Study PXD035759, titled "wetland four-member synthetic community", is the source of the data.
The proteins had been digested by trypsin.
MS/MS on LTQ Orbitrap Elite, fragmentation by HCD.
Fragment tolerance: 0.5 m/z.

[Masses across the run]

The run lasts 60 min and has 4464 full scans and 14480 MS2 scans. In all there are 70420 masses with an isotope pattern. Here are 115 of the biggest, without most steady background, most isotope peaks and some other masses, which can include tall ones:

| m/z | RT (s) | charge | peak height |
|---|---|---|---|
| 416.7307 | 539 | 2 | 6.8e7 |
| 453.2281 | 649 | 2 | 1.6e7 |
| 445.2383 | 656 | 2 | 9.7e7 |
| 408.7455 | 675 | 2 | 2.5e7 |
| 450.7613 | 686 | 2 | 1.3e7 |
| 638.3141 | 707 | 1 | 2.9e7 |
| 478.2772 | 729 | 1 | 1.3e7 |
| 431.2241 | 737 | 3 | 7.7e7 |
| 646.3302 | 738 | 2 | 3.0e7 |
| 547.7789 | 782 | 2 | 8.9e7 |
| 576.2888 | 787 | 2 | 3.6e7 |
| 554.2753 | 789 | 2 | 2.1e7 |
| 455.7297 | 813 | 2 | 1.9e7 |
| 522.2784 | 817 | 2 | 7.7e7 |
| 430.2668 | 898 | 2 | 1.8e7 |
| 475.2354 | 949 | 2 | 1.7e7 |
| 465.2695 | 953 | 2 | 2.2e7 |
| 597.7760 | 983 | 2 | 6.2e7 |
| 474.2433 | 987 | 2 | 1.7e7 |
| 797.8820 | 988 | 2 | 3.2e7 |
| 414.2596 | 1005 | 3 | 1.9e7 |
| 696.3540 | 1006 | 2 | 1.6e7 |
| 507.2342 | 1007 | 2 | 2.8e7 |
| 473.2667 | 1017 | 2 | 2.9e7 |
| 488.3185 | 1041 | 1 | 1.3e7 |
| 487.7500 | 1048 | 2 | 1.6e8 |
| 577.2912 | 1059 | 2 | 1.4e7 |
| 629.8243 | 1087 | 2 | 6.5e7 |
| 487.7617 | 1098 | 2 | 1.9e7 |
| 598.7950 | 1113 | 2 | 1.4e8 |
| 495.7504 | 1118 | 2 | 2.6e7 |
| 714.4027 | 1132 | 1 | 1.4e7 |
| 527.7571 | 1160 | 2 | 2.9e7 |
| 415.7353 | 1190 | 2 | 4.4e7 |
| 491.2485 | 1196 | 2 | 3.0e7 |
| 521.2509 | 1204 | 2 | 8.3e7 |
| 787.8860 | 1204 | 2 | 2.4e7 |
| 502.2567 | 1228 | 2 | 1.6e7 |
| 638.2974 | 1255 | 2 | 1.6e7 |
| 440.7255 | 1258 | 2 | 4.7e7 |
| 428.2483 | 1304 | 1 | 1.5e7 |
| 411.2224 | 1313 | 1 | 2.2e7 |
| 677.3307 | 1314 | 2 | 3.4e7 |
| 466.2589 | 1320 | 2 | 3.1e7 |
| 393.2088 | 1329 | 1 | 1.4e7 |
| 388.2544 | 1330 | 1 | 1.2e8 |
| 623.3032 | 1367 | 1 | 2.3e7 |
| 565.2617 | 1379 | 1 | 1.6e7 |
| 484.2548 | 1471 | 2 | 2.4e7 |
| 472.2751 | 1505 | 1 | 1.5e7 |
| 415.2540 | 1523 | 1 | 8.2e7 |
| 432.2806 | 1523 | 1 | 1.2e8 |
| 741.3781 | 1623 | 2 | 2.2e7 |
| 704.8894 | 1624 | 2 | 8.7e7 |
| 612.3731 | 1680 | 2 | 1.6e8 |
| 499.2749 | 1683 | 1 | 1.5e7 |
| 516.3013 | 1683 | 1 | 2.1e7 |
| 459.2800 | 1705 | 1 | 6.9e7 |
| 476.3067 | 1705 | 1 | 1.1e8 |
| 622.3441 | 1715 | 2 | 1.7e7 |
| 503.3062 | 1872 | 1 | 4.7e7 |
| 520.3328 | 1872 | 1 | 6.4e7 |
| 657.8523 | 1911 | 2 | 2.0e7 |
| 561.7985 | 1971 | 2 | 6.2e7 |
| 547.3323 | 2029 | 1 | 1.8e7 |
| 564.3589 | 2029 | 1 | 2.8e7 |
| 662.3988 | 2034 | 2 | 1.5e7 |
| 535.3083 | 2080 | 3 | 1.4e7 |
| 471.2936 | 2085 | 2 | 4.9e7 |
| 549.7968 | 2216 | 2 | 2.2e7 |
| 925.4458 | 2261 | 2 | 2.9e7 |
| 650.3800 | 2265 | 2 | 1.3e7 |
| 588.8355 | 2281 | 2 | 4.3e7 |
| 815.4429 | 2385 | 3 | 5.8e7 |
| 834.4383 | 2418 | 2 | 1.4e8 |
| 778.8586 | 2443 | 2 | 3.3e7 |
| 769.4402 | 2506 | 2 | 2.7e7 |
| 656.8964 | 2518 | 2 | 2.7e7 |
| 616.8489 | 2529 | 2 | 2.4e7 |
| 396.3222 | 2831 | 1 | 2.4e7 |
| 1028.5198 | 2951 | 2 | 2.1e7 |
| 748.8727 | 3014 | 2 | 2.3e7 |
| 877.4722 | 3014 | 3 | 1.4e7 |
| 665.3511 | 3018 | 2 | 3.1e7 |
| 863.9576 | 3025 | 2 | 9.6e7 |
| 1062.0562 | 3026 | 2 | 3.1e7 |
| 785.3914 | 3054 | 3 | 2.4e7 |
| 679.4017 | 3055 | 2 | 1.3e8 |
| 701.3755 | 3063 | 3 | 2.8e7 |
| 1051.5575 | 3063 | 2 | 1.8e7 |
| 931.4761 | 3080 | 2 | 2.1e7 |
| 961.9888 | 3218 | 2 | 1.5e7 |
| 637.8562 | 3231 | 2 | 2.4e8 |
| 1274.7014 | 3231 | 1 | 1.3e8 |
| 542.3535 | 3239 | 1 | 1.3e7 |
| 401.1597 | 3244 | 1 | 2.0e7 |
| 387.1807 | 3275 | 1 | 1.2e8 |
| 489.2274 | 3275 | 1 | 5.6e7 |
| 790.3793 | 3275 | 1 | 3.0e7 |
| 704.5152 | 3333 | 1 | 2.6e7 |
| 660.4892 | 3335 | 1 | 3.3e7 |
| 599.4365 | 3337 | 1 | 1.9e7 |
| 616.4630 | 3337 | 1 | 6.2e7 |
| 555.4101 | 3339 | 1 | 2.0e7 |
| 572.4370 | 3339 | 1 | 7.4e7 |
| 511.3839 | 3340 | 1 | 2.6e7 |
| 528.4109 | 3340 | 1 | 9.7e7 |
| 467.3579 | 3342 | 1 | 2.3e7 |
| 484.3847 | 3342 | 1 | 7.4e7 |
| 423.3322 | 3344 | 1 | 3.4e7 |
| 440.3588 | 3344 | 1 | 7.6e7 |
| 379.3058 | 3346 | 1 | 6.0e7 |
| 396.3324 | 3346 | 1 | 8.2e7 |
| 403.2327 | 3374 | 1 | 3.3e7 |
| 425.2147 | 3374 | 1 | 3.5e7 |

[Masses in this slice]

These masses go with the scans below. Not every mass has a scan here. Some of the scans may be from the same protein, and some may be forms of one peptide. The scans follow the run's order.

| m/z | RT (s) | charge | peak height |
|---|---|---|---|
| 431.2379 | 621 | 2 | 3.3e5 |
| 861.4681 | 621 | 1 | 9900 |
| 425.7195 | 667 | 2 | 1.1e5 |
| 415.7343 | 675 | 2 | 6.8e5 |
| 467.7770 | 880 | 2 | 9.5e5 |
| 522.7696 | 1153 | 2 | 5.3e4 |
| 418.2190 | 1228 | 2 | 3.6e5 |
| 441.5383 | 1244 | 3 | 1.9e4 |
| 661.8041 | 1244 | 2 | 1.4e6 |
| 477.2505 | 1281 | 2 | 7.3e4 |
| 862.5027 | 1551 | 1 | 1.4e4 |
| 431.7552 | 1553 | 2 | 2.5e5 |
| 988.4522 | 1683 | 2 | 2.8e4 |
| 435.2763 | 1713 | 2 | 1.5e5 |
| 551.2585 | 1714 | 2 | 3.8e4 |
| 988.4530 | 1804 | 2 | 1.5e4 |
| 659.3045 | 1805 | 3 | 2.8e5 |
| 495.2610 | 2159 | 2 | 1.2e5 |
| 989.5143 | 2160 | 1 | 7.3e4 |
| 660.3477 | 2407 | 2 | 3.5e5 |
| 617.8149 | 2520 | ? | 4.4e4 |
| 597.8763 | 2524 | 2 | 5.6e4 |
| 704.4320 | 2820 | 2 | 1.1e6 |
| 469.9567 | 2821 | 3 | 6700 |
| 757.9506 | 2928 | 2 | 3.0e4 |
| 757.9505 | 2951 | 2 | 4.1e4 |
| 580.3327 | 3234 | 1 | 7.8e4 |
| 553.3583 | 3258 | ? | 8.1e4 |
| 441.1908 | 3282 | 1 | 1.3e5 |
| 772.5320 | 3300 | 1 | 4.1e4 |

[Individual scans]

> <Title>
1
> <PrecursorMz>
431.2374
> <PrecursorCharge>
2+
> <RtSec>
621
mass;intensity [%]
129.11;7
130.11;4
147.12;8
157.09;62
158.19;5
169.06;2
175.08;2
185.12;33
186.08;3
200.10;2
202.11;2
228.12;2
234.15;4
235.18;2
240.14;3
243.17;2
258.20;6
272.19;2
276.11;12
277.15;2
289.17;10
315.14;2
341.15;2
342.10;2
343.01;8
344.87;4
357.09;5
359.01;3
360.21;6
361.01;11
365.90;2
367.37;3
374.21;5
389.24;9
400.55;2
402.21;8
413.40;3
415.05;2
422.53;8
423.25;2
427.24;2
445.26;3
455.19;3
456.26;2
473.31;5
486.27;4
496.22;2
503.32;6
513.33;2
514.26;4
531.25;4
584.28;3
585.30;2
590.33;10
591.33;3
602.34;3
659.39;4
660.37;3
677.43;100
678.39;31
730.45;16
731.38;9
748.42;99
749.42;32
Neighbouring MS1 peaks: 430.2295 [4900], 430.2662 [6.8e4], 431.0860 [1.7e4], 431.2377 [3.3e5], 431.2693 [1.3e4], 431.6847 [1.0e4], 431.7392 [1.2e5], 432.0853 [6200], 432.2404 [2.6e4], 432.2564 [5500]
Best hit: IASSNLEK, probability 99%
From: Stage 0 sporulation protein A homolog (Ccel_1894, B8I399)
Identified fragments: 147.12 = y1 +K; 276.11 = y2 +E; 389.24 = y3 +L; 503.32 = y4 +N; 590.33 = y5 +S; 677.43 = y6 +S; 748.42 = y7 +A; 185.12 = b2 +IA; 272.19 = b3 +S; 473.31 = b5 +SN; 129.11 = y1-18; 258.20 = y2-18; 486.27 = y4-17; 659.39 = y6-18; 730.45 = y7-18; 455.19 = b5-18; 157.09 = a2; 445.26 = a5; 591.33 = y5 M+1; 678.39 = y6 M+1; 749.42 = y7 M+1

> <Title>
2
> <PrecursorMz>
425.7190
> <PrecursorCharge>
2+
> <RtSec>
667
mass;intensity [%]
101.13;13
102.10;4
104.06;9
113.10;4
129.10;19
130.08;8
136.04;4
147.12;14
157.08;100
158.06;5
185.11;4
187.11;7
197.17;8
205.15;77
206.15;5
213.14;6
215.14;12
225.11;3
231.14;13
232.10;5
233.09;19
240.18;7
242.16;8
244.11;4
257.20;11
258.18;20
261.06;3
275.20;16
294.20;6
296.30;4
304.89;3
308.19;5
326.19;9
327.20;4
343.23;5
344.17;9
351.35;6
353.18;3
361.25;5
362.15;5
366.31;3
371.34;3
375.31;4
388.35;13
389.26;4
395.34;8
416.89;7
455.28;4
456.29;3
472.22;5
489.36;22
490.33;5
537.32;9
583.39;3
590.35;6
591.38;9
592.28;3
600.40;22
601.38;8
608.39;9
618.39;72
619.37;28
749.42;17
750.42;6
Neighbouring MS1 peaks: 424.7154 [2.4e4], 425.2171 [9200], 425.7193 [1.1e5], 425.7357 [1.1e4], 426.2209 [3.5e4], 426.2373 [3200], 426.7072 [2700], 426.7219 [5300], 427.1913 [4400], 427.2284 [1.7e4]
Best hit: TMETLQK, probability 98%
From: Cobalamin (Vitamin B12) biosynthesis CbiX protein (Ccel_1281, B8I0R2)
Identified fragments: 147.12 = y1 +K; 275.20 = y2 +Q; 388.35 = y3 +L; 489.36 = y4 +T; 618.39 = y5 +E; 749.42 = y6 +M; 233.09 = b2 +TM; 129.10 = y1-18; 257.20 = y2-18; 258.18 = y2-17; 371.34 = y3-17; 600.40 = y5-18; 215.14 = b2-18; 344.17 = b3-18; 205.15 = a2; 104.06 = Imm-M; 389.26 = y3 M+1; 490.33 = y4 M+1; 619.37 = y5 M+1; 750.42 = y6 M+1

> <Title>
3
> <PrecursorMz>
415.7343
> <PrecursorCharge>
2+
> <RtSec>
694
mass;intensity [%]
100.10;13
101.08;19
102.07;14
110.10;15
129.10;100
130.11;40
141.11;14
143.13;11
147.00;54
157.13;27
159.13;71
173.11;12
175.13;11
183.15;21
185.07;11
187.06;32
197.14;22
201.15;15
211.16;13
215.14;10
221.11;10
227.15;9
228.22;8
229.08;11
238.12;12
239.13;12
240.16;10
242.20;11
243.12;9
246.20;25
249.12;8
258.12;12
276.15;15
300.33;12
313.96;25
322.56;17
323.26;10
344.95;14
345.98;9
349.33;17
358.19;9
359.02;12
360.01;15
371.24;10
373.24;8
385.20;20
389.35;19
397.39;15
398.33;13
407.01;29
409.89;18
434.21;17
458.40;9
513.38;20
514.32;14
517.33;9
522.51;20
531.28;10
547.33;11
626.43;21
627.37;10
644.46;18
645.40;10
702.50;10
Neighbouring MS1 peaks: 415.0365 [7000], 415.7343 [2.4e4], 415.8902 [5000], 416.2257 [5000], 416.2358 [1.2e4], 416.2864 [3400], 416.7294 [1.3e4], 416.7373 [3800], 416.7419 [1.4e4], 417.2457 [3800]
Best hit: EAIQELK, probability 35%; AAVEDVVK, probability 25%
From: Copper-exporting P-type ATPase (Ccel_0746, B8I7W7), if the peptide is right
Identified fragments under the best match: 147.00 = y1 +K; 389.35 = y3 +EL; 517.33 = y4 +Q; 201.15 = b2 +EA; 313.96 = b3 +I; 129.10 = y1-18; 173.11 = a2

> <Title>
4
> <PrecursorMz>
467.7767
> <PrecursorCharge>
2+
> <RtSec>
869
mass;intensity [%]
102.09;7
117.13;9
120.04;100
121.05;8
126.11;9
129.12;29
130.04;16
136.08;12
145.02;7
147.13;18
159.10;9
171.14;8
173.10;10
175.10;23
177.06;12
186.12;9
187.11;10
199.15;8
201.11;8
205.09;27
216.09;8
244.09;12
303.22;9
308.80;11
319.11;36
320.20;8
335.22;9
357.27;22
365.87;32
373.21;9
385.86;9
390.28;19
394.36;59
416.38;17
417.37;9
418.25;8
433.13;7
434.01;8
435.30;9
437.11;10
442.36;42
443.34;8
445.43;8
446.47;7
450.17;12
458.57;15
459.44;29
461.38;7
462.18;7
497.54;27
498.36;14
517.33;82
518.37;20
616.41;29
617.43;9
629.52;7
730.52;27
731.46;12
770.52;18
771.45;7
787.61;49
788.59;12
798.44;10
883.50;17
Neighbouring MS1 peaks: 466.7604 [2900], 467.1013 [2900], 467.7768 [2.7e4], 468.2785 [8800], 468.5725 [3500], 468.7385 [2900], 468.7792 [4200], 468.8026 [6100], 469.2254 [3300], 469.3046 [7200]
Best hit: FGNVTLKR, probability 99%
From: Phage tail region protein (Ccel_1502, B8I228)
Identified fragments: 175.10 = y1 +R; 303.22 = y2 +K; 416.38 = y3 +L; 517.33 = y4 +T; 616.41 = y5 +V; 308.80 = y5^2; 730.52 = y6 +N; 365.87 = y6^2; 787.61 = y7 +G; 394.36 = y7^2; 205.09 = b2 +FG; 319.11 = b3 +N; 418.25 = b4 +V; 187.11 = b2-18; 177.06 = a2; 518.37 = y4 M+1; 617.43 = y5 M+1; 731.46 = y6 M+1; 788.59 = y7 M+1

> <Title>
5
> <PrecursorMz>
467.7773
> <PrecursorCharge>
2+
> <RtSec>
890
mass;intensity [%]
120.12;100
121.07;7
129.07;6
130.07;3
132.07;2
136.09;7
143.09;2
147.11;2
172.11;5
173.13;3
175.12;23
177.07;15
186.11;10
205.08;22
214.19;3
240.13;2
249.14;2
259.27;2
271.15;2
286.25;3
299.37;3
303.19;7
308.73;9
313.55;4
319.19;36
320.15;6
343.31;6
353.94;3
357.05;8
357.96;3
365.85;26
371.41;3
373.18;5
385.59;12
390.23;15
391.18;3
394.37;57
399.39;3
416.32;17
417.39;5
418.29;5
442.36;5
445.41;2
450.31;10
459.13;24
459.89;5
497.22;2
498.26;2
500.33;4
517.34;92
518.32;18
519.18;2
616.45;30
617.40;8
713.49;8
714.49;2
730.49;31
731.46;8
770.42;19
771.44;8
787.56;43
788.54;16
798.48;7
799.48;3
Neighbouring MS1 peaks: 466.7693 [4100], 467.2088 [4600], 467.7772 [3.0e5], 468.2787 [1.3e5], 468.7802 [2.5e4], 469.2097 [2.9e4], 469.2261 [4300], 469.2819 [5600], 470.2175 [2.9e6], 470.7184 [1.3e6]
The same precursor as scan 4 and at about the same time. Recurring here: that scan's y3, y4, y5, y5^2, y6, y6^2, y7 and y7^2.
Best hit: FGNVTLKR, probability 99%
From: Phage tail region protein (Ccel_1502, B8I228)
Identified fragments: 175.12 = y1 +R; 303.19 = y2 +K; 416.32 = y3 +L; 517.34 = y4 +T; 616.45 = y5 +V; 308.73 = y5^2; 730.49 = y6 +N; 365.85 = y6^2; 787.56 = y7 +G; 394.37 = y7^2; 205.08 = b2 +FG; 319.19 = b3 +N; 418.29 = b4 +V; 286.25 = y2-17; 500.33 = y4-17; 713.49 = y6-17; 770.42 = y7-17; 177.07 = a2; 390.23 = a4; 459.13 = prec-18^2; 417.39 = y3 M+1; 518.32 = y4 M+1; 617.40 = y5 M+1; 714.49 = y6-17 M+1; 731.46 = y6 M+1; 771.44 = y7-17 M+1; 788.54 = y7 M+1

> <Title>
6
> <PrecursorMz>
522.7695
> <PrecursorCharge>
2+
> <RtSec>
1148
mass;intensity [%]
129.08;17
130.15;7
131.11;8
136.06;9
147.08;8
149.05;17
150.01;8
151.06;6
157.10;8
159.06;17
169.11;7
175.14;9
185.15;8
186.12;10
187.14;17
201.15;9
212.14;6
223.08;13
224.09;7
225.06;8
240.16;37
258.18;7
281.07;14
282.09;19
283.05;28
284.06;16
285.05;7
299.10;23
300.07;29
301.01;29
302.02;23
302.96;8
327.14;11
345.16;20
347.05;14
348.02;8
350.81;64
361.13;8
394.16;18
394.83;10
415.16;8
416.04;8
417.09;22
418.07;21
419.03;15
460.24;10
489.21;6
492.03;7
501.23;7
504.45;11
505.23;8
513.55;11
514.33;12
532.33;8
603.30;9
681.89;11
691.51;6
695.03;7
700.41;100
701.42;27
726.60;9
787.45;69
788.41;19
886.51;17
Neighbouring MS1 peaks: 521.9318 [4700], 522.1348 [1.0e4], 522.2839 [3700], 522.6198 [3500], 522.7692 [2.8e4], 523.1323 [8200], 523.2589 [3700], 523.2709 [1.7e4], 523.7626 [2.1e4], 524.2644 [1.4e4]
Best hit: GTVSPADLER, probability 99%
From: DUF4139 domain-containing protein (DVU_0631, Q72EE7, Nitratidesulfovibrio vulgaris)
Identified fragments: 175.14 = y1 +R; 532.33 = y4 +DLE; 603.30 = y5 +A; 700.41 = y6 +P; 350.81 = y6^2; 787.45 = y7 +S; 886.51 = y8 +V; 159.06 = b2 +GT; 258.18 = b3 +V; 345.16 = b4 +S; 157.10 = y1-18; 240.16 = b3-18; 327.14 = b4-18; 131.11 = a2; 701.42 = y6 M+1; 788.41 = y7 M+1

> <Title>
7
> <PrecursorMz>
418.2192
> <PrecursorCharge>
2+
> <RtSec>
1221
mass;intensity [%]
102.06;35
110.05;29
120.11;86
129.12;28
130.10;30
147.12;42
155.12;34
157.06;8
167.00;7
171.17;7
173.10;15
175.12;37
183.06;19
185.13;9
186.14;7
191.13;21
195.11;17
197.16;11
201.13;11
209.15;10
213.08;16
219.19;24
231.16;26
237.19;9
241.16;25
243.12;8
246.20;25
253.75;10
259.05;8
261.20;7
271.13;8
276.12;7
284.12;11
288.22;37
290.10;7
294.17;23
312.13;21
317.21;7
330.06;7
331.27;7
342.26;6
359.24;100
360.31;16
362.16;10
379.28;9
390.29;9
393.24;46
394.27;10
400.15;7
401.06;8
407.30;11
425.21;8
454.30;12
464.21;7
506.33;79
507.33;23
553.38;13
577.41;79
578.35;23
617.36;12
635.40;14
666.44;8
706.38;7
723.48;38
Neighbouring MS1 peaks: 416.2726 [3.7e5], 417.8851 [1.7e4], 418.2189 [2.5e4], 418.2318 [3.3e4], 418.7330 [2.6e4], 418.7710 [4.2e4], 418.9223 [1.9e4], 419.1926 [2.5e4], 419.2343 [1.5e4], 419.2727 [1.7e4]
Best hit: EEAFAIR, probability 95%
From: HD domain-containing protein (Ccel_1808, B8I315)
Identified fragments: 175.12 = y1 +R; 288.22 = y2 +I; 359.24 = y3 +A; 506.33 = y4 +F; 253.75 = y4^2; 577.41 = y5 +A; 706.38 = y6 +E; 259.05 = b2 +EE; 330.06 = b3 +A; 342.26 = y3-17; 241.16 = b2-18; 312.13 = b3-18; 102.06 = a1; 231.16 = a2; 120.11 = Imm-F; 360.31 = y3 M+1; 507.33 = y4 M+1; 578.35 = y5 M+1

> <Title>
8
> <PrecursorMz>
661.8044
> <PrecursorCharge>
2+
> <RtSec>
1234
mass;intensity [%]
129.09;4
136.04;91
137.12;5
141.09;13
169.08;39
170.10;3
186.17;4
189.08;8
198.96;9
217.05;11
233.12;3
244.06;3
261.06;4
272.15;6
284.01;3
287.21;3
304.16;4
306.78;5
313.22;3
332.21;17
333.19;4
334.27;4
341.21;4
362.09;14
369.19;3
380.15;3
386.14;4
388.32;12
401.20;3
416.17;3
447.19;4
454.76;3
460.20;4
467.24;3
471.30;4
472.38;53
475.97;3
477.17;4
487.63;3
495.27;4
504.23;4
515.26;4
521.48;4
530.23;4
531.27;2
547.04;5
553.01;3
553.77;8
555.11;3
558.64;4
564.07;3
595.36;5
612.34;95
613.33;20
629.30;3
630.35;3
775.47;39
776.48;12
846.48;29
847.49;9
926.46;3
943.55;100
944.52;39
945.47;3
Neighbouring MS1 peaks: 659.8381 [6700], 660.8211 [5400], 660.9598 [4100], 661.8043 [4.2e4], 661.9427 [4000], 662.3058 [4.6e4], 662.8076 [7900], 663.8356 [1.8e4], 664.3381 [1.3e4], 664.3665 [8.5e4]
Best hit: DTYPAYPENPR, probability 99%
From: Uncharacterized protein (Ccel_1397, B8I1F3)
Identified fragments: 272.15 = y2 +PR; 515.26 = y4 +EN; 612.34 = y5 +P; 775.47 = y6 +Y; 388.32 = y6^2; 846.48 = y7 +A; 943.55 = y8 +P; 472.38 = y8^2; 553.77 = y9^2 +Y; 217.05 = b2 +DT; 380.15 = b3 +Y; 477.17 = b4 +P; 369.19 = y3-17; 926.46 = y8-17; 198.96 = b2-18; 362.09 = b3-18; 530.23 = b5-18; 189.08 = a2; 136.04 = Imm-Y; 613.33 = y5 M+1; 776.48 = y6 M+1; 847.49 = y7 M+1; 944.52 = y8 M+1

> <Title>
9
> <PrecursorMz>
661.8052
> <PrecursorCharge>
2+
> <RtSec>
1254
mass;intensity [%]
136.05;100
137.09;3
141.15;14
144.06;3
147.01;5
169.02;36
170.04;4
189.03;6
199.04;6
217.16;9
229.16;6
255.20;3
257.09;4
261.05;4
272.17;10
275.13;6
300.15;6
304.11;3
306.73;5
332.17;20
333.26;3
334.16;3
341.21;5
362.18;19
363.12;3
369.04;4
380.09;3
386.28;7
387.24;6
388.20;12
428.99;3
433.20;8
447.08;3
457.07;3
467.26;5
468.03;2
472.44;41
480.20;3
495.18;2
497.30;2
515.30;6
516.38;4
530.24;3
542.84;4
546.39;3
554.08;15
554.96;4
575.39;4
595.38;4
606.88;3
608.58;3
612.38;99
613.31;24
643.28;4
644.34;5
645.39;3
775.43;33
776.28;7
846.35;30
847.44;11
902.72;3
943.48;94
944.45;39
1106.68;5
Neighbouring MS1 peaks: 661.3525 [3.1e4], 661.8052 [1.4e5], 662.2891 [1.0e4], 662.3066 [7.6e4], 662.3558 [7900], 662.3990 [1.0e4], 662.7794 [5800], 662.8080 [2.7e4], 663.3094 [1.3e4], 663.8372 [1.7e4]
The same precursor as scan 8 and at about the same time. Shared peaks include scan 8's y4, y5, y6, y6^2, y7, y8, y8^2 and y9^2.
Best hit: DTYPAYPENPR, probability 99%
From: Uncharacterized protein (Ccel_1397, B8I1F3)
Identified fragments: 272.17 = y2 +PR; 386.28 = y3 +N; 515.30 = y4 +E; 612.38 = y5 +P; 306.73 = y5^2; 775.43 = y6 +Y; 388.20 = y6^2; 846.35 = y7 +A; 943.48 = y8 +P; 472.44 = y8^2; 1106.68 = y9 +Y; 554.08 = y9^2; 217.16 = b2 +DT; 380.09 = b3 +Y; 255.20 = y2-17; 497.30 = y4-18; 199.04 = b2-18; 362.18 = b3-18; 530.24 = b5-18; 136.05 = Imm-Y; 613.31 = y5 M+1; 776.28 = y6 M+1; 847.44 = y7 M+1; 944.45 = y8 M+1

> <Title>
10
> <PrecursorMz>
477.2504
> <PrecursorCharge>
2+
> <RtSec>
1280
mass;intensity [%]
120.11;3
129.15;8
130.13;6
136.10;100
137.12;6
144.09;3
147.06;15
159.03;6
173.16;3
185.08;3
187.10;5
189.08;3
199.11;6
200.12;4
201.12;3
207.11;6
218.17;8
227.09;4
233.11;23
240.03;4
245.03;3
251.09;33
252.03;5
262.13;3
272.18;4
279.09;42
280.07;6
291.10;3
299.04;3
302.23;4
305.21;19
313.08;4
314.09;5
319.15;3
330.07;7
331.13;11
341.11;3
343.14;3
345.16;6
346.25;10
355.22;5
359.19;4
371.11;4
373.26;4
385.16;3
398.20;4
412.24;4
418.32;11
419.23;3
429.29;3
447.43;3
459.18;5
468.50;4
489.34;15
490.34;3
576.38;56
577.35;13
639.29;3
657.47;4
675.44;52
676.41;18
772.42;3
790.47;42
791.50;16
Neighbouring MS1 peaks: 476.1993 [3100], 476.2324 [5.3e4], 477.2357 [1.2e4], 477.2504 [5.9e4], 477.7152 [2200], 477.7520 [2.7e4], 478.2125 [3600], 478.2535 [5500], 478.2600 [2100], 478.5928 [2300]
Best hit: YDVSALSAK, probability 99%
From: Phage tail region protein (Ccel_1502, B8I228)
Identified fragments: 147.06 = y1 +K; 218.17 = y2 +A; 305.21 = y3 +S; 418.32 = y4 +L; 489.34 = y5 +A; 576.38 = y6 +S; 675.44 = y7 +V; 790.47 = y8 +D; 279.09 = b2 +YD; 129.15 = y1-18; 657.47 = y7-18; 772.42 = y8-18; 251.09 = a2; 419.23 = y4 M+1; 490.34 = y5 M+1; 577.35 = y6 M+1; 676.41 = y7 M+1; 791.50 = y8 M+1

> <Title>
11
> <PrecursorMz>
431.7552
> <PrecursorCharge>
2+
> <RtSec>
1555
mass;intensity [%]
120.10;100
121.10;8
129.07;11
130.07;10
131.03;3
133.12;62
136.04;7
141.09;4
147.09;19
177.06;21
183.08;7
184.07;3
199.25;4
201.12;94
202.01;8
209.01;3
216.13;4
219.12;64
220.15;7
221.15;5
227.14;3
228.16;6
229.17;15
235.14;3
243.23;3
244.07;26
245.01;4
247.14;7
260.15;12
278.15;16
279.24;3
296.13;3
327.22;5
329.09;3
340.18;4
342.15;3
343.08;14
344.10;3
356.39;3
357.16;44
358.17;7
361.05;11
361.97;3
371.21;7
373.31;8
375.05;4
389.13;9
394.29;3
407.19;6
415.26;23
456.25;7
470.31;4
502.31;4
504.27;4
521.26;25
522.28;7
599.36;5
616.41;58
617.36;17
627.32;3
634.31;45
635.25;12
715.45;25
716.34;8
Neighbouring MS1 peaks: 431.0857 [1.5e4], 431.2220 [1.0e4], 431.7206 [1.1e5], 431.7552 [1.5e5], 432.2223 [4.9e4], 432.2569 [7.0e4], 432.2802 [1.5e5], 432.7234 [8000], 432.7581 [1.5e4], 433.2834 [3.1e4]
Best hit: FVNELIK, probability 99%
From: Cell envelope-related transcriptional attenuator (Ccel_1717, B8I2S5)
Identified fragments: 147.09 = y1 +K; 260.15 = y2 +I; 373.31 = y3 +L; 502.31 = y4 +E; 616.41 = y5 +N; 715.45 = y6 +V; 247.14 = b2 +FV; 361.05 = b3 +N; 129.07 = y1-18; 599.36 = y5-17; 229.17 = b2-18; 343.08 = b3-18; 219.12 = a2; 361.97 = b3 M+1; 617.36 = y5 M+1

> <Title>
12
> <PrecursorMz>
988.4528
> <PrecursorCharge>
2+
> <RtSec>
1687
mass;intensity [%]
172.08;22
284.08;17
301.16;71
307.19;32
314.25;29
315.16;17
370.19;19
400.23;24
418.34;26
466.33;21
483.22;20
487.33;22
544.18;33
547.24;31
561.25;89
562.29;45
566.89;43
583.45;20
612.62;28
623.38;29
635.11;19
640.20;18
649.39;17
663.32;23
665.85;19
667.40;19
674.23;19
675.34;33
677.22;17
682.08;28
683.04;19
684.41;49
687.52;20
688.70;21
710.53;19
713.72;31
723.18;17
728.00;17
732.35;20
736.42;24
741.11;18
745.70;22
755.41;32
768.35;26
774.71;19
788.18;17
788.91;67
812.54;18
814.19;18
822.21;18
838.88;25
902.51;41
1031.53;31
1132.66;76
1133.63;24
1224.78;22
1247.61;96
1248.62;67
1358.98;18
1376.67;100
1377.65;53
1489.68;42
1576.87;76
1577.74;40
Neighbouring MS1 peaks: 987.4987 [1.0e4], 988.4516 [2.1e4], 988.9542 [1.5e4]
Best hit: GNEVSIEN(deam)TEFAHEGVSR, probability 99%
From: Phage tail region protein (Ccel_1502, B8I228)
Identified fragments: 418.34 = y4; 547.24 = y5 +E; 684.41 = y6 +H; 755.41 = y7 +A; 902.51 = y8 +F; 1031.53 = y9 +E; 1132.66 = y10 +T; 566.89 = y10^2; 1247.61 = y11 +N(deam); 1376.67 = y12 +E; 1489.68 = y13 +I; 745.70 = y13^2; 1576.87 = y14 +S; 788.91 = y14^2; 172.08 = b2 +GN; 301.16 = b3 +E; 400.23 = b4 +V; 487.33 = b5 +S; 667.40 = y6-17; 736.42 = y13-18^2; 284.08 = b3-17; 583.45 = b6-17; 1133.63 = y10 M+1; 1248.62 = y11 M+1; 1377.65 = y12 M+1; 1577.74 = y14 M+1

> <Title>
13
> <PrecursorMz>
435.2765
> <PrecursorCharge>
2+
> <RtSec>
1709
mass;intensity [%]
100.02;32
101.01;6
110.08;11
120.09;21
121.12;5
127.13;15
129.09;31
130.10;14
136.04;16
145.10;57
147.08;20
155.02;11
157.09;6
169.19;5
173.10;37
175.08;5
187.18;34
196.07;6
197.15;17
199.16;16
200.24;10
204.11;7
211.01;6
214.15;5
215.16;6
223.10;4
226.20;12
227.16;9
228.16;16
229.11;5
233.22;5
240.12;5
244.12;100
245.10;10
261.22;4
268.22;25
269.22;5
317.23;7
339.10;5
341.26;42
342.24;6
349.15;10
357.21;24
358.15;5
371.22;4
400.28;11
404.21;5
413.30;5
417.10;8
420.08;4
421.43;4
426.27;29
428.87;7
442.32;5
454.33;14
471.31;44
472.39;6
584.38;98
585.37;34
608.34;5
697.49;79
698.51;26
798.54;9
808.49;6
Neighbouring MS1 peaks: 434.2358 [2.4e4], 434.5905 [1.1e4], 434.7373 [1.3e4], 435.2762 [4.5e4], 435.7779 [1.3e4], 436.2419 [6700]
Best hit: ATILNLPK, probability 99%
From: Cell envelope-related transcriptional attenuator (Ccel_1717, B8I2S5)
Identified fragments: 147.08 = y1 +K; 244.12 = y2 +P; 357.21 = y3 +L; 471.31 = y4 +N; 584.38 = y5 +L; 697.49 = y6 +I; 349.15 = y6^2; 798.54 = y7 +T; 173.10 = b2 +AT; 129.09 = y1-18; 226.20 = y2-18; 454.33 = y4-17; 155.02 = b2-18; 268.22 = b3-18; 608.34 = b6-18; 145.10 = a2; 426.27 = prec-18^2; 358.15 = y3 M+1; 472.39 = y4 M+1; 585.37 = y5 M+1; 698.51 = y6 M+1

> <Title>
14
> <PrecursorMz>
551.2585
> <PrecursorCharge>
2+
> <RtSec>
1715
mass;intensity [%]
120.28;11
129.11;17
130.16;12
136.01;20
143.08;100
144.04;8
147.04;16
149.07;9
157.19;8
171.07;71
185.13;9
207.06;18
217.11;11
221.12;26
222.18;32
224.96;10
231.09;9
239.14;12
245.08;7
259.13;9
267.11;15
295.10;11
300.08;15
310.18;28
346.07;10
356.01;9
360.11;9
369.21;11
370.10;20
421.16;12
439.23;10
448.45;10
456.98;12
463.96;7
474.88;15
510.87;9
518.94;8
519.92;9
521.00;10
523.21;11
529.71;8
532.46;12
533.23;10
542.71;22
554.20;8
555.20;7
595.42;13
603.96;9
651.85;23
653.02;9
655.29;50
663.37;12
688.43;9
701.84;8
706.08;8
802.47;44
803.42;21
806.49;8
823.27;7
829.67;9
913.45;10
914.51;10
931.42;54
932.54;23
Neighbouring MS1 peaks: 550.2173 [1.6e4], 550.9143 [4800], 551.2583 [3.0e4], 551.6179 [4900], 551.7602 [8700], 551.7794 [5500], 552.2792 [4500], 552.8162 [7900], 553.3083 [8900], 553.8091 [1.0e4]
Best hit: unassigned

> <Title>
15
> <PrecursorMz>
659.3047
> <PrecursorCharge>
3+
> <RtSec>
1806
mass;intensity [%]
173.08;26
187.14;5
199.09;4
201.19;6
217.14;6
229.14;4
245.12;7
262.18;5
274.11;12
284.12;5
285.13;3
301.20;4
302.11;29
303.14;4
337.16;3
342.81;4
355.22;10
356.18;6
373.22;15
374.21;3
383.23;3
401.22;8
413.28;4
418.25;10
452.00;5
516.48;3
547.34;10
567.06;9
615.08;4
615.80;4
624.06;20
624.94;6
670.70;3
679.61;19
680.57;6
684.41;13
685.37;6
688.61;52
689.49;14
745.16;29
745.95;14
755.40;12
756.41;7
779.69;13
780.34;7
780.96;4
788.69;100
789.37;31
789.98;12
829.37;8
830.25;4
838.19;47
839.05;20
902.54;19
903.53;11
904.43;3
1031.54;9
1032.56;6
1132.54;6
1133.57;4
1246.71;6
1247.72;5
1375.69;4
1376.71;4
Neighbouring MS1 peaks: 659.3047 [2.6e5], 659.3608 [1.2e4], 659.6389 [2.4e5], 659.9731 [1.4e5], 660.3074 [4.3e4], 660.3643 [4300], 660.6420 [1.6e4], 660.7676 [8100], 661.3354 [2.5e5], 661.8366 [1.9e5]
Same neutral mass as scan 12, at another charge, but 2 min later. A modification may sit on another residue here, which would move the fragments between the two sites. Recurring here: scan 12's y4, y5, y6, y7, y9, y10, y10^2 and y14^2.
Best hit: GN(deam)EVSIENTEFAHEGVSR, probability 98%
From: Phage tail region protein (Ccel_1502, B8I228)
Identified fragments: 262.18 = y2 +SR; 418.25 = y4 +GV; 547.34 = y5 +E; 684.41 = y6 +H; 342.81 = y6^2; 755.40 = y7 +A; 452.00 = y8^2 +F; 1031.54 = y9 +E; 516.48 = y9^2; 1132.54 = y10 +T; 567.06 = y10^2; 1246.71 = y11 +N; 624.06 = y11^2; 1375.69 = y12 +E; 688.61 = y12^2; 745.16 = y13^2 +I; 788.69 = y14^2 +S; 838.19 = y15^2 +V; 173.08 = b2 +GN(deam); 302.11 = b3 +E; 401.22 = b4 +V; 245.12 = y2-17; 284.12 = b3-18; 383.23 = b4-18; 274.11 = a3; 373.22 = a4; 779.69 = b14^2 or y14-18^2; 902.54 = y8 or y16^2; 685.37 = y6 M+1; 756.41 = y7 M+1; 1032.56 = y9 M+1; 1133.57 = y10 M+1; 1247.72 = y11 M+1; 1376.71 = y12 M+1

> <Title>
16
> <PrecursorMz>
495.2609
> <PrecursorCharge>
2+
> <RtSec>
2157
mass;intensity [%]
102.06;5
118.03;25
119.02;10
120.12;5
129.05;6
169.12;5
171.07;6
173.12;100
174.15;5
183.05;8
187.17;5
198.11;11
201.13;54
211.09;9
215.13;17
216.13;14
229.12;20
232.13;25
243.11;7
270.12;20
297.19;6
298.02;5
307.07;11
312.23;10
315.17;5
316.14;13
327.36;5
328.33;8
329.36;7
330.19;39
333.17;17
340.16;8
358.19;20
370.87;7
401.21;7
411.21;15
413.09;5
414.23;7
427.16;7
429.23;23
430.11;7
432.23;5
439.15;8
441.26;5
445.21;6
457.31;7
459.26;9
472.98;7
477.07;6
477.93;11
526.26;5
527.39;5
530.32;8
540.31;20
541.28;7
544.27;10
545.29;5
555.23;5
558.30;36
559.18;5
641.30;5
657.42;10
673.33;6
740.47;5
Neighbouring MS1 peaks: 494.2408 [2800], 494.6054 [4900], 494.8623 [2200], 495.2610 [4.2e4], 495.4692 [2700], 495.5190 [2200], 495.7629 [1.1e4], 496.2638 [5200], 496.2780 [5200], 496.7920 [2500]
Best hit: SLEVEVTNV, probability 99%
From: Stage 0 sporulation protein A homolog (Ccel_1894, B8I399)
Identified fragments: 118.03 = y1 +V; 232.13 = y2 +N; 333.17 = y3 +T; 432.23 = y4 +V; 201.13 = b2 +SL; 330.19 = b3 +E; 429.23 = b4 +V; 558.30 = b5 +E; 657.42 = b6 +V; 215.13 = y2-17; 315.17 = y3-18; 316.14 = y3-17; 414.23 = y4-18; 544.27 = y5-17; 183.05 = b2-18; 312.23 = b3-18; 411.21 = b4-18; 540.31 = b5-18; 740.47 = b7-18; 173.12 = a2; 401.21 = a4; 530.32 = a5; 430.11 = b4 M+1; 541.28 = b5-18 M+1; 545.29 = y5-17 M+1; 559.18 = b5 M+1

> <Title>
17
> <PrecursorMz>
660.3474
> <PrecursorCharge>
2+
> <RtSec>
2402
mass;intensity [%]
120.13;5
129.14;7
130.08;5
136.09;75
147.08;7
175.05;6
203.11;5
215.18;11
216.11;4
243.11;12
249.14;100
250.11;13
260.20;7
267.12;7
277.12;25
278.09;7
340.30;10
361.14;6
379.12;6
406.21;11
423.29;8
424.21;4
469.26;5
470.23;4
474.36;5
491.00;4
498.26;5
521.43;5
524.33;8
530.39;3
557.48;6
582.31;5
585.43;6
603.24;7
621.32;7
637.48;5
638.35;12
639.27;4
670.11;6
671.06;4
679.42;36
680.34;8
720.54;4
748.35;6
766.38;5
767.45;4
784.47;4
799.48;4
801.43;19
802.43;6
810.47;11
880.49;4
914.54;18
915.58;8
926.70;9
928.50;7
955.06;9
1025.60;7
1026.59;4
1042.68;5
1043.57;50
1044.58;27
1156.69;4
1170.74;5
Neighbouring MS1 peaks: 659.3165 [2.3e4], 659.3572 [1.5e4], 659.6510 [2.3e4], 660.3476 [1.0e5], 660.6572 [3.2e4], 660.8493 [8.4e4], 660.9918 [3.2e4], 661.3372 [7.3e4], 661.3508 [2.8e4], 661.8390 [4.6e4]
Best hit: YIELYNTYIK, probability 99%
From: HD domain-containing protein (Ccel_1808, B8I315)
Identified fragments: 147.08 = y1 +K; 260.20 = y2 +I; 423.29 = y3 +Y; 524.33 = y4 +T; 638.35 = y5 +N; 801.43 = y6 +Y; 914.54 = y7 +L; 1043.57 = y8 +E; 277.12 = b2 +YI; 406.21 = b3 +E; 129.14 = y1-18; 243.11 = y2-17; 621.32 = y5-17; 784.47 = y6-17; 1025.60 = y8-18; 880.49 = b7-17; 249.14 = a2; 639.27 = y5 M+1; 802.43 = y6 M+1; 915.58 = y7 M+1; 1044.58 = y8 M+1

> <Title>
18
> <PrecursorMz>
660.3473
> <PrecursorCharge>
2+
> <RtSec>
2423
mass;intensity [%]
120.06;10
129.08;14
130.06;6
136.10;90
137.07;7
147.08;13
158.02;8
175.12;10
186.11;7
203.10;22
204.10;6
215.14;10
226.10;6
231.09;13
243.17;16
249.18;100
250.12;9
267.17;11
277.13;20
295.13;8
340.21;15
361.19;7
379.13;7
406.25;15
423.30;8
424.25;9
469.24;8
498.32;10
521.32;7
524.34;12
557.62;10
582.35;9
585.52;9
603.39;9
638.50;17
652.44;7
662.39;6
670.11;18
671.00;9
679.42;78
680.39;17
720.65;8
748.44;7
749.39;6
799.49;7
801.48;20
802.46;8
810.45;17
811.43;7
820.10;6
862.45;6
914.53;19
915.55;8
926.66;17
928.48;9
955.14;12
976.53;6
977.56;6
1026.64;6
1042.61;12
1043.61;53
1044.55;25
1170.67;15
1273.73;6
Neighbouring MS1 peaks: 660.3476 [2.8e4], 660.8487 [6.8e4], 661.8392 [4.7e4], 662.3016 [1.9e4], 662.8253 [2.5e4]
Same precursor as scan 17 and at about the same time. Recurring here: scan 17's b3, y1, y3, y4, y5, y6, y7 and y8.
Best hit: YIELYNTYIK, probability 99%
From: HD domain-containing protein (Ccel_1808, B8I315)
Identified fragments: 147.08 = y1 +K; 423.30 = y3 +YI; 524.34 = y4 +T; 638.50 = y5 +N; 801.48 = y6 +Y; 914.53 = y7 +L; 1043.61 = y8 +E; 277.13 = b2 +YI; 406.25 = b3 +E; 129.08 = y1-18; 243.17 = y2-17; 1026.64 = y8-17; 1042.61 = b8-18; 249.18 = a2; 802.46 = y6 M+1; 915.55 = y7 M+1; 1044.55 = y8 M+1

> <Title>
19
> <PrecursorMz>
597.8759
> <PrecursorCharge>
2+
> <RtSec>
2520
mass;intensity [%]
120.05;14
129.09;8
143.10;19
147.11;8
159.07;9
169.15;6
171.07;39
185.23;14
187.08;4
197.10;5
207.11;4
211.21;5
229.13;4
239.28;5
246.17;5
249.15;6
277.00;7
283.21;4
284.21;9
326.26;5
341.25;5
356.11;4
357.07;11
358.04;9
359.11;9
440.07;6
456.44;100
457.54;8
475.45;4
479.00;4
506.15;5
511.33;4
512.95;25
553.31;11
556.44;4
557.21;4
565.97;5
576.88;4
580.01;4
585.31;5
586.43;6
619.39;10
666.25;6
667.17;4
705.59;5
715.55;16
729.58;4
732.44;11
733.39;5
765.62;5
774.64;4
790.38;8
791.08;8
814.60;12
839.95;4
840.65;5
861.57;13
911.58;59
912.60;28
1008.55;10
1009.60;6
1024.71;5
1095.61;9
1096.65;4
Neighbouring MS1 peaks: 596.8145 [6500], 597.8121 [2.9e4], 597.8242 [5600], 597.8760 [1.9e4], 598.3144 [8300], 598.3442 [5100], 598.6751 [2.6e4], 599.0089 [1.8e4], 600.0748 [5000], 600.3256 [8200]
Best hit: AVLPVENIIVK, probability 99%
From: Copper amine oxidase domain protein (Ccel_1126, B8HZY4)
Identified fragments: 147.11 = y1 +K; 246.17 = y2 +V; 359.11 = y3 +I; 586.43 = y5 +NI; 715.55 = y6 +E; 814.60 = y7 +V; 911.58 = y8 +P; 456.44 = y8^2; 1024.71 = y9 +L; 512.95 = y9^2; 171.07 = b2 +AV; 284.21 = b3 +L; 129.09 = y1-18; 229.13 = y2-17; 341.25 = y3-18; 143.10 = a2; 912.60 = y8 M+1

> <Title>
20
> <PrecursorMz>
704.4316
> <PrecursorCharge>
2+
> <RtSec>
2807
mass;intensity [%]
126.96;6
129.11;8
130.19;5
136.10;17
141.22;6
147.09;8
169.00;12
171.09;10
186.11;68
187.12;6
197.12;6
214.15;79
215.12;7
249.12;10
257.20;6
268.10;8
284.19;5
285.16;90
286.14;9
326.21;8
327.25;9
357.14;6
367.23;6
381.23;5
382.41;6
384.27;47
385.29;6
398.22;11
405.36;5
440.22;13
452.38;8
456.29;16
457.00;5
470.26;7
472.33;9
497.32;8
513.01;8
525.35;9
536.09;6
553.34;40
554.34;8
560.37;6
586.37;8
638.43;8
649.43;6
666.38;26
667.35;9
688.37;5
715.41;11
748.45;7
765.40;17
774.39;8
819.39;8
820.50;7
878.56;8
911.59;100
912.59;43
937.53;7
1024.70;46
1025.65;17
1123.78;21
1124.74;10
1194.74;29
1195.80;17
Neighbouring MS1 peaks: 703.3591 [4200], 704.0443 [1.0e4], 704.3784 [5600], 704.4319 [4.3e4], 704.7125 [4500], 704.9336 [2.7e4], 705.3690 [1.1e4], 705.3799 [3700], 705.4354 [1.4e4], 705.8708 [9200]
Against scan 19, this peptide measures about 213.11 Da heavier. Recurring here: that scan's y1, y5, y6, y8, y8^2, y9 and y9^2. Moved by the same mass: that scan's b2 to 384.27 (b4 here), b3 to 497.32 (b5 here).
Best hit: NVAVLPVENIIVK, probability 99%
From: Copper amine oxidase domain protein (Ccel_1126, B8HZY4)
Identified fragments: 147.09 = y1 +K; 472.33 = y4 +IIV; 586.37 = y5 +N; 715.41 = y6 +E; 911.59 = y8 +PV; 456.29 = y8^2; 1024.70 = y9 +L; 513.01 = y9^2; 1123.78 = y10 +V; 1194.74 = y11 +A; 214.15 = b2 +NV; 285.16 = b3 +A; 384.27 = b4 +V; 497.32 = b5 +L; 129.11 = y1-18; 553.34 = y10-18^2; 638.43 = y12-18^2; 197.12 = b2-17; 268.10 = b3-17; 367.23 = b4-17; 186.11 = a2; 257.20 = a3; 385.29 = b4 M+1; 912.59 = y8 M+1; 1025.65 = y9 M+1; 1124.74 = y10 M+1; 1195.80 = y11 M+1

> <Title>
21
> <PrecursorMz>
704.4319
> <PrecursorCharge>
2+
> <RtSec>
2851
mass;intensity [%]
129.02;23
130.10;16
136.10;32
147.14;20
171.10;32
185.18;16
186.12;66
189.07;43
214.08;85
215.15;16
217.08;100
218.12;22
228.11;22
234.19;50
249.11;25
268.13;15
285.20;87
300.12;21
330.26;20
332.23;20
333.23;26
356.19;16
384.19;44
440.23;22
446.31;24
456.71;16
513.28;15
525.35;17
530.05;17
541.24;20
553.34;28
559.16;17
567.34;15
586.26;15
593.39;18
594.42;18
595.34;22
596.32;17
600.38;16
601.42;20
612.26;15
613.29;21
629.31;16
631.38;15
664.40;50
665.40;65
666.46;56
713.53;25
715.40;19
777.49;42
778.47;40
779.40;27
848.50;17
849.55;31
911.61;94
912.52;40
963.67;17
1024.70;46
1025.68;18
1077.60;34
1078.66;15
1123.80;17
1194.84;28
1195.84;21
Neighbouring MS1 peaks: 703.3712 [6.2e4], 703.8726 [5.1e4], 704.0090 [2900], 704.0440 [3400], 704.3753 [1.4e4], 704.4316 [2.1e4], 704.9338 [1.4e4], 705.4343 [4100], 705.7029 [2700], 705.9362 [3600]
Same precursor as scan 20. Shared peaks include that scan's b3, b4, y1, y6, y8, y9, y10 and y11.
Best hit: NVAVLPVENIIVK, probability 99%
From: Copper amine oxidase domain protein (Ccel_1126, B8HZY4)
Identified fragments: 147.14 = y1 +K; 715.40 = y6; 911.61 = y8 +PV; 1024.70 = y9 +L; 1123.80 = y10 +V; 1194.84 = y11 +A; 214.08 = b2 +NV; 285.20 = b3 +A; 384.19 = b4 +V; 594.42 = b6 +LP; 228.11 = y2-18; 268.13 = b3-17; 186.12 = a2; 356.19 = a4; 912.52 = y8 M+1; 1025.68 = y9 M+1; 1195.84 = y11 M+1

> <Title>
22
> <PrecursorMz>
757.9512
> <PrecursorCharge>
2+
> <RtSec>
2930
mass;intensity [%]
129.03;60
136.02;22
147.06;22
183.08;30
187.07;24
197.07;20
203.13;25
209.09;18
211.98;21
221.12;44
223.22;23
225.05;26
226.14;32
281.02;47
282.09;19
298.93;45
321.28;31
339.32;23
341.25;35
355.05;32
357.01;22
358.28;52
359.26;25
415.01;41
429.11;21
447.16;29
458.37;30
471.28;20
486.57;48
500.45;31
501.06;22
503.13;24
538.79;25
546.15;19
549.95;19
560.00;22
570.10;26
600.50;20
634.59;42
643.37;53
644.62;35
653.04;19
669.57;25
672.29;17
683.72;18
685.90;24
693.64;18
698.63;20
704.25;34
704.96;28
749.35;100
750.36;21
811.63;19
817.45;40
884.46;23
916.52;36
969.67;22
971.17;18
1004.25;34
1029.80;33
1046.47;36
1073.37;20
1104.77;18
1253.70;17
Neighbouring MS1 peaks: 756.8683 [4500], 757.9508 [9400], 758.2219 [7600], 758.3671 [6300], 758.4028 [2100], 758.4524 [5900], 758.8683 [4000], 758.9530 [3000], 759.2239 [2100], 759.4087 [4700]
Best hit: KPLFIVLSAVGQDK, probability 99%
From: Stage 0 sporulation protein A homolog (Ccel_1894, B8I399)
Identified fragments: 147.06 = y1 +K; 447.16 = y4 +GQD; 546.15 = y5 +V; 704.25 = y7 +SA; 817.45 = y8 +L; 916.52 = y9 +V; 1029.80 = y10 +I; 226.14 = b2 +KP; 339.32 = b3 +L; 698.63 = b6 +FIV; 811.63 = b7 +L; 969.67 = b9 +SA; 1253.70 = b12 +VGQ; 129.03 = y1-18; 209.09 = b2-17; 321.28 = b3-18; 458.37 = a4; 749.35 = prec-18^2

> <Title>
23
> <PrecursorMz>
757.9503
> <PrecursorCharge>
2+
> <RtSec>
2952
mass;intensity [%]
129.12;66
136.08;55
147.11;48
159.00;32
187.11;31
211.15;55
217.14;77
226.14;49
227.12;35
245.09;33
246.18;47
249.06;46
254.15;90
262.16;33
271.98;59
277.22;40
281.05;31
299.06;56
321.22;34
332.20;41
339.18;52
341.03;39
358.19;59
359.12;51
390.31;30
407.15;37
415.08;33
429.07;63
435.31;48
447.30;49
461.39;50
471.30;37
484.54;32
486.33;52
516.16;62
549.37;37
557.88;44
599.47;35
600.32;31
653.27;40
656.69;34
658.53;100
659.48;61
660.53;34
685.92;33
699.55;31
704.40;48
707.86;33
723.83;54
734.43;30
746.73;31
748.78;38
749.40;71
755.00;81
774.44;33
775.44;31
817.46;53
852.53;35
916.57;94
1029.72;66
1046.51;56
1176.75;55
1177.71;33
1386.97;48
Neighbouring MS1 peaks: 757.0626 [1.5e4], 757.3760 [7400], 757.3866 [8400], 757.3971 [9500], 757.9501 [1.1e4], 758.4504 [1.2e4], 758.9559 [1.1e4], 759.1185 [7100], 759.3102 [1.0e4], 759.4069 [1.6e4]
Same precursor as scan 22 and at about the same time. Shared peaks include that scan's b2, b3, y1, y4, y7, y8, y9 and y10.
Best hit: KPLFIVLSAVGQDK, probability 99%
From: Stage 0 sporulation protein A homolog (Ccel_1894, B8I399)
Identified fragments: 147.11 = y1 +K; 262.16 = y2 +D; 390.31 = y3 +Q; 447.30 = y4 +G; 704.40 = y7 +SAV; 817.46 = y8 +L; 916.57 = y9 +V; 1029.72 = y10 +I; 1176.75 = y11 +F; 1386.97 = y13 +PL; 226.14 = b2 +KP; 339.18 = b3 +L; 486.33 = b4 +F; 599.47 = b5 +I; 129.12 = y1-18; 748.78 = prec-18^2; 1177.71 = y11 M+1

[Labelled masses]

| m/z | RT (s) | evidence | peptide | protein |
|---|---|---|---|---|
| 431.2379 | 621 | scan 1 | IASSNLEK | Stage 0 sporulation protein A homolog (B8I399) |
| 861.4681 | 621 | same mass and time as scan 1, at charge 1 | IASSNLEK | Stage 0 sporulation protein A homolog (B8I399) |
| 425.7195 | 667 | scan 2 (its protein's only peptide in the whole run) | TMETLQK | Cobalamin (Vitamin B12) biosynthesis CbiX protein (B8I0R2) (rests on one peptide) |
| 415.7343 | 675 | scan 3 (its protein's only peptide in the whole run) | EAIQELK (only a guess) | Copper-exporting P-type ATPase (B8I7W7), if the peptide is right (rests on one peptide) |
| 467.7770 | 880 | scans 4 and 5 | FGNVTLKR | Phage tail region protein (B8I228) |
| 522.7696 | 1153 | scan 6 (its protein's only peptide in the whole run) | GTVSPADLER | DUF4139 domain-containing protein (Q72EE7) (rests on one peptide) |
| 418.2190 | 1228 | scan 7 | EEAFAIR | HD domain-containing protein (B8I315) |
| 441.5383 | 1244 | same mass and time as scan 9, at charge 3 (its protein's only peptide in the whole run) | DTYPAYPENPR | Uncharacterized protein (B8I1F3) (rests on one peptide) |
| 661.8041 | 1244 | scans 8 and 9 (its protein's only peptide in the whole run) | DTYPAYPENPR | Uncharacterized protein (B8I1F3) (rests on one peptide) |
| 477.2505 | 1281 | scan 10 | YDVSALSAK | Phage tail region protein (B8I228) |
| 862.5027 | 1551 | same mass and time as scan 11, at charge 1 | FVNELIK | Cell envelope-related transcriptional attenuator (B8I2S5) |
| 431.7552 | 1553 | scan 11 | FVNELIK | Cell envelope-related transcriptional attenuator (B8I2S5) |
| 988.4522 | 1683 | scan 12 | GNEVSIEN(deam)TEFAHEGVSR | Phage tail region protein (B8I228) |
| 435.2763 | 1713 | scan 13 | ATILNLPK | Cell envelope-related transcriptional attenuator (B8I2S5) |
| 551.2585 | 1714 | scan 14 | unlabelled | - |
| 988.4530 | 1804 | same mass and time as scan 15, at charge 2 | GN(deam)EVSIENTEFAHEGVSR | Phage tail region protein (B8I228) |
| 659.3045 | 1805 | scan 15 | GN(deam)EVSIENTEFAHEGVSR | Phage tail region protein (B8I228) |
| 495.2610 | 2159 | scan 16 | SLEVEVTNV | Stage 0 sporulation protein A homolog (B8I399) |
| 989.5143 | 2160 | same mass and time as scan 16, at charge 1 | SLEVEVTNV | Stage 0 sporulation protein A homolog (B8I399) |
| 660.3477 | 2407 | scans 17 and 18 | YIELYNTYIK | HD domain-containing protein (B8I315) |
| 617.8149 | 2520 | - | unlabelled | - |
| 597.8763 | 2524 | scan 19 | AVLPVENIIVK | Copper amine oxidase domain protein (B8HZY4) |
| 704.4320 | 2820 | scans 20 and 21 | NVAVLPVENIIVK | Copper amine oxidase domain protein (B8HZY4) |
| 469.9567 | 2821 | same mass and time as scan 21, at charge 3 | NVAVLPVENIIVK | Copper amine oxidase domain protein (B8HZY4) |
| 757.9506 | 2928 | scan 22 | KPLFIVLSAVGQDK | Stage 0 sporulation protein A homolog (B8I399) |
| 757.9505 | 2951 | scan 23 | KPLFIVLSAVGQDK | Stage 0 sporulation protein A homolog (B8I399) |
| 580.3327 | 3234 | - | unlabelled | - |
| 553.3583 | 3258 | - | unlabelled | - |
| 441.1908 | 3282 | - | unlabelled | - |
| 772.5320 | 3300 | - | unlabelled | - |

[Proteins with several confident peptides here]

- Scans 1, 16, 22 and 23: 3 peptides of Stage 0 sporulation protein A homolog (Ccel_1894, B8I399). These scans cover residues 73-94 and 166-174 of its 281 residues.
- Scans 4, 5, 10, 12 and 15: 3 peptides of Phage tail region protein (Ccel_1502, B8I228). These scans cover residues 60-67 and 119-145 of its 147 residues.
- Scans 7, 17 and 18: 2 peptides of HD domain-containing protein (Ccel_1808, B8I315). These scans cover residues 7-16 and 146-152 of its 193 residues.
- Scans 11 and 13: 2 peptides of Cell envelope-related transcriptional attenuator (Ccel_1717, B8I2S5). These scans cover residues 244-250 and 253-260 of its 379 residues.
- Scans 19, 20 and 21: 2 peptides of Copper amine oxidase domain protein (Ccel_1126, B8HZY4). These scans cover residues 99-111 of its 292 residues.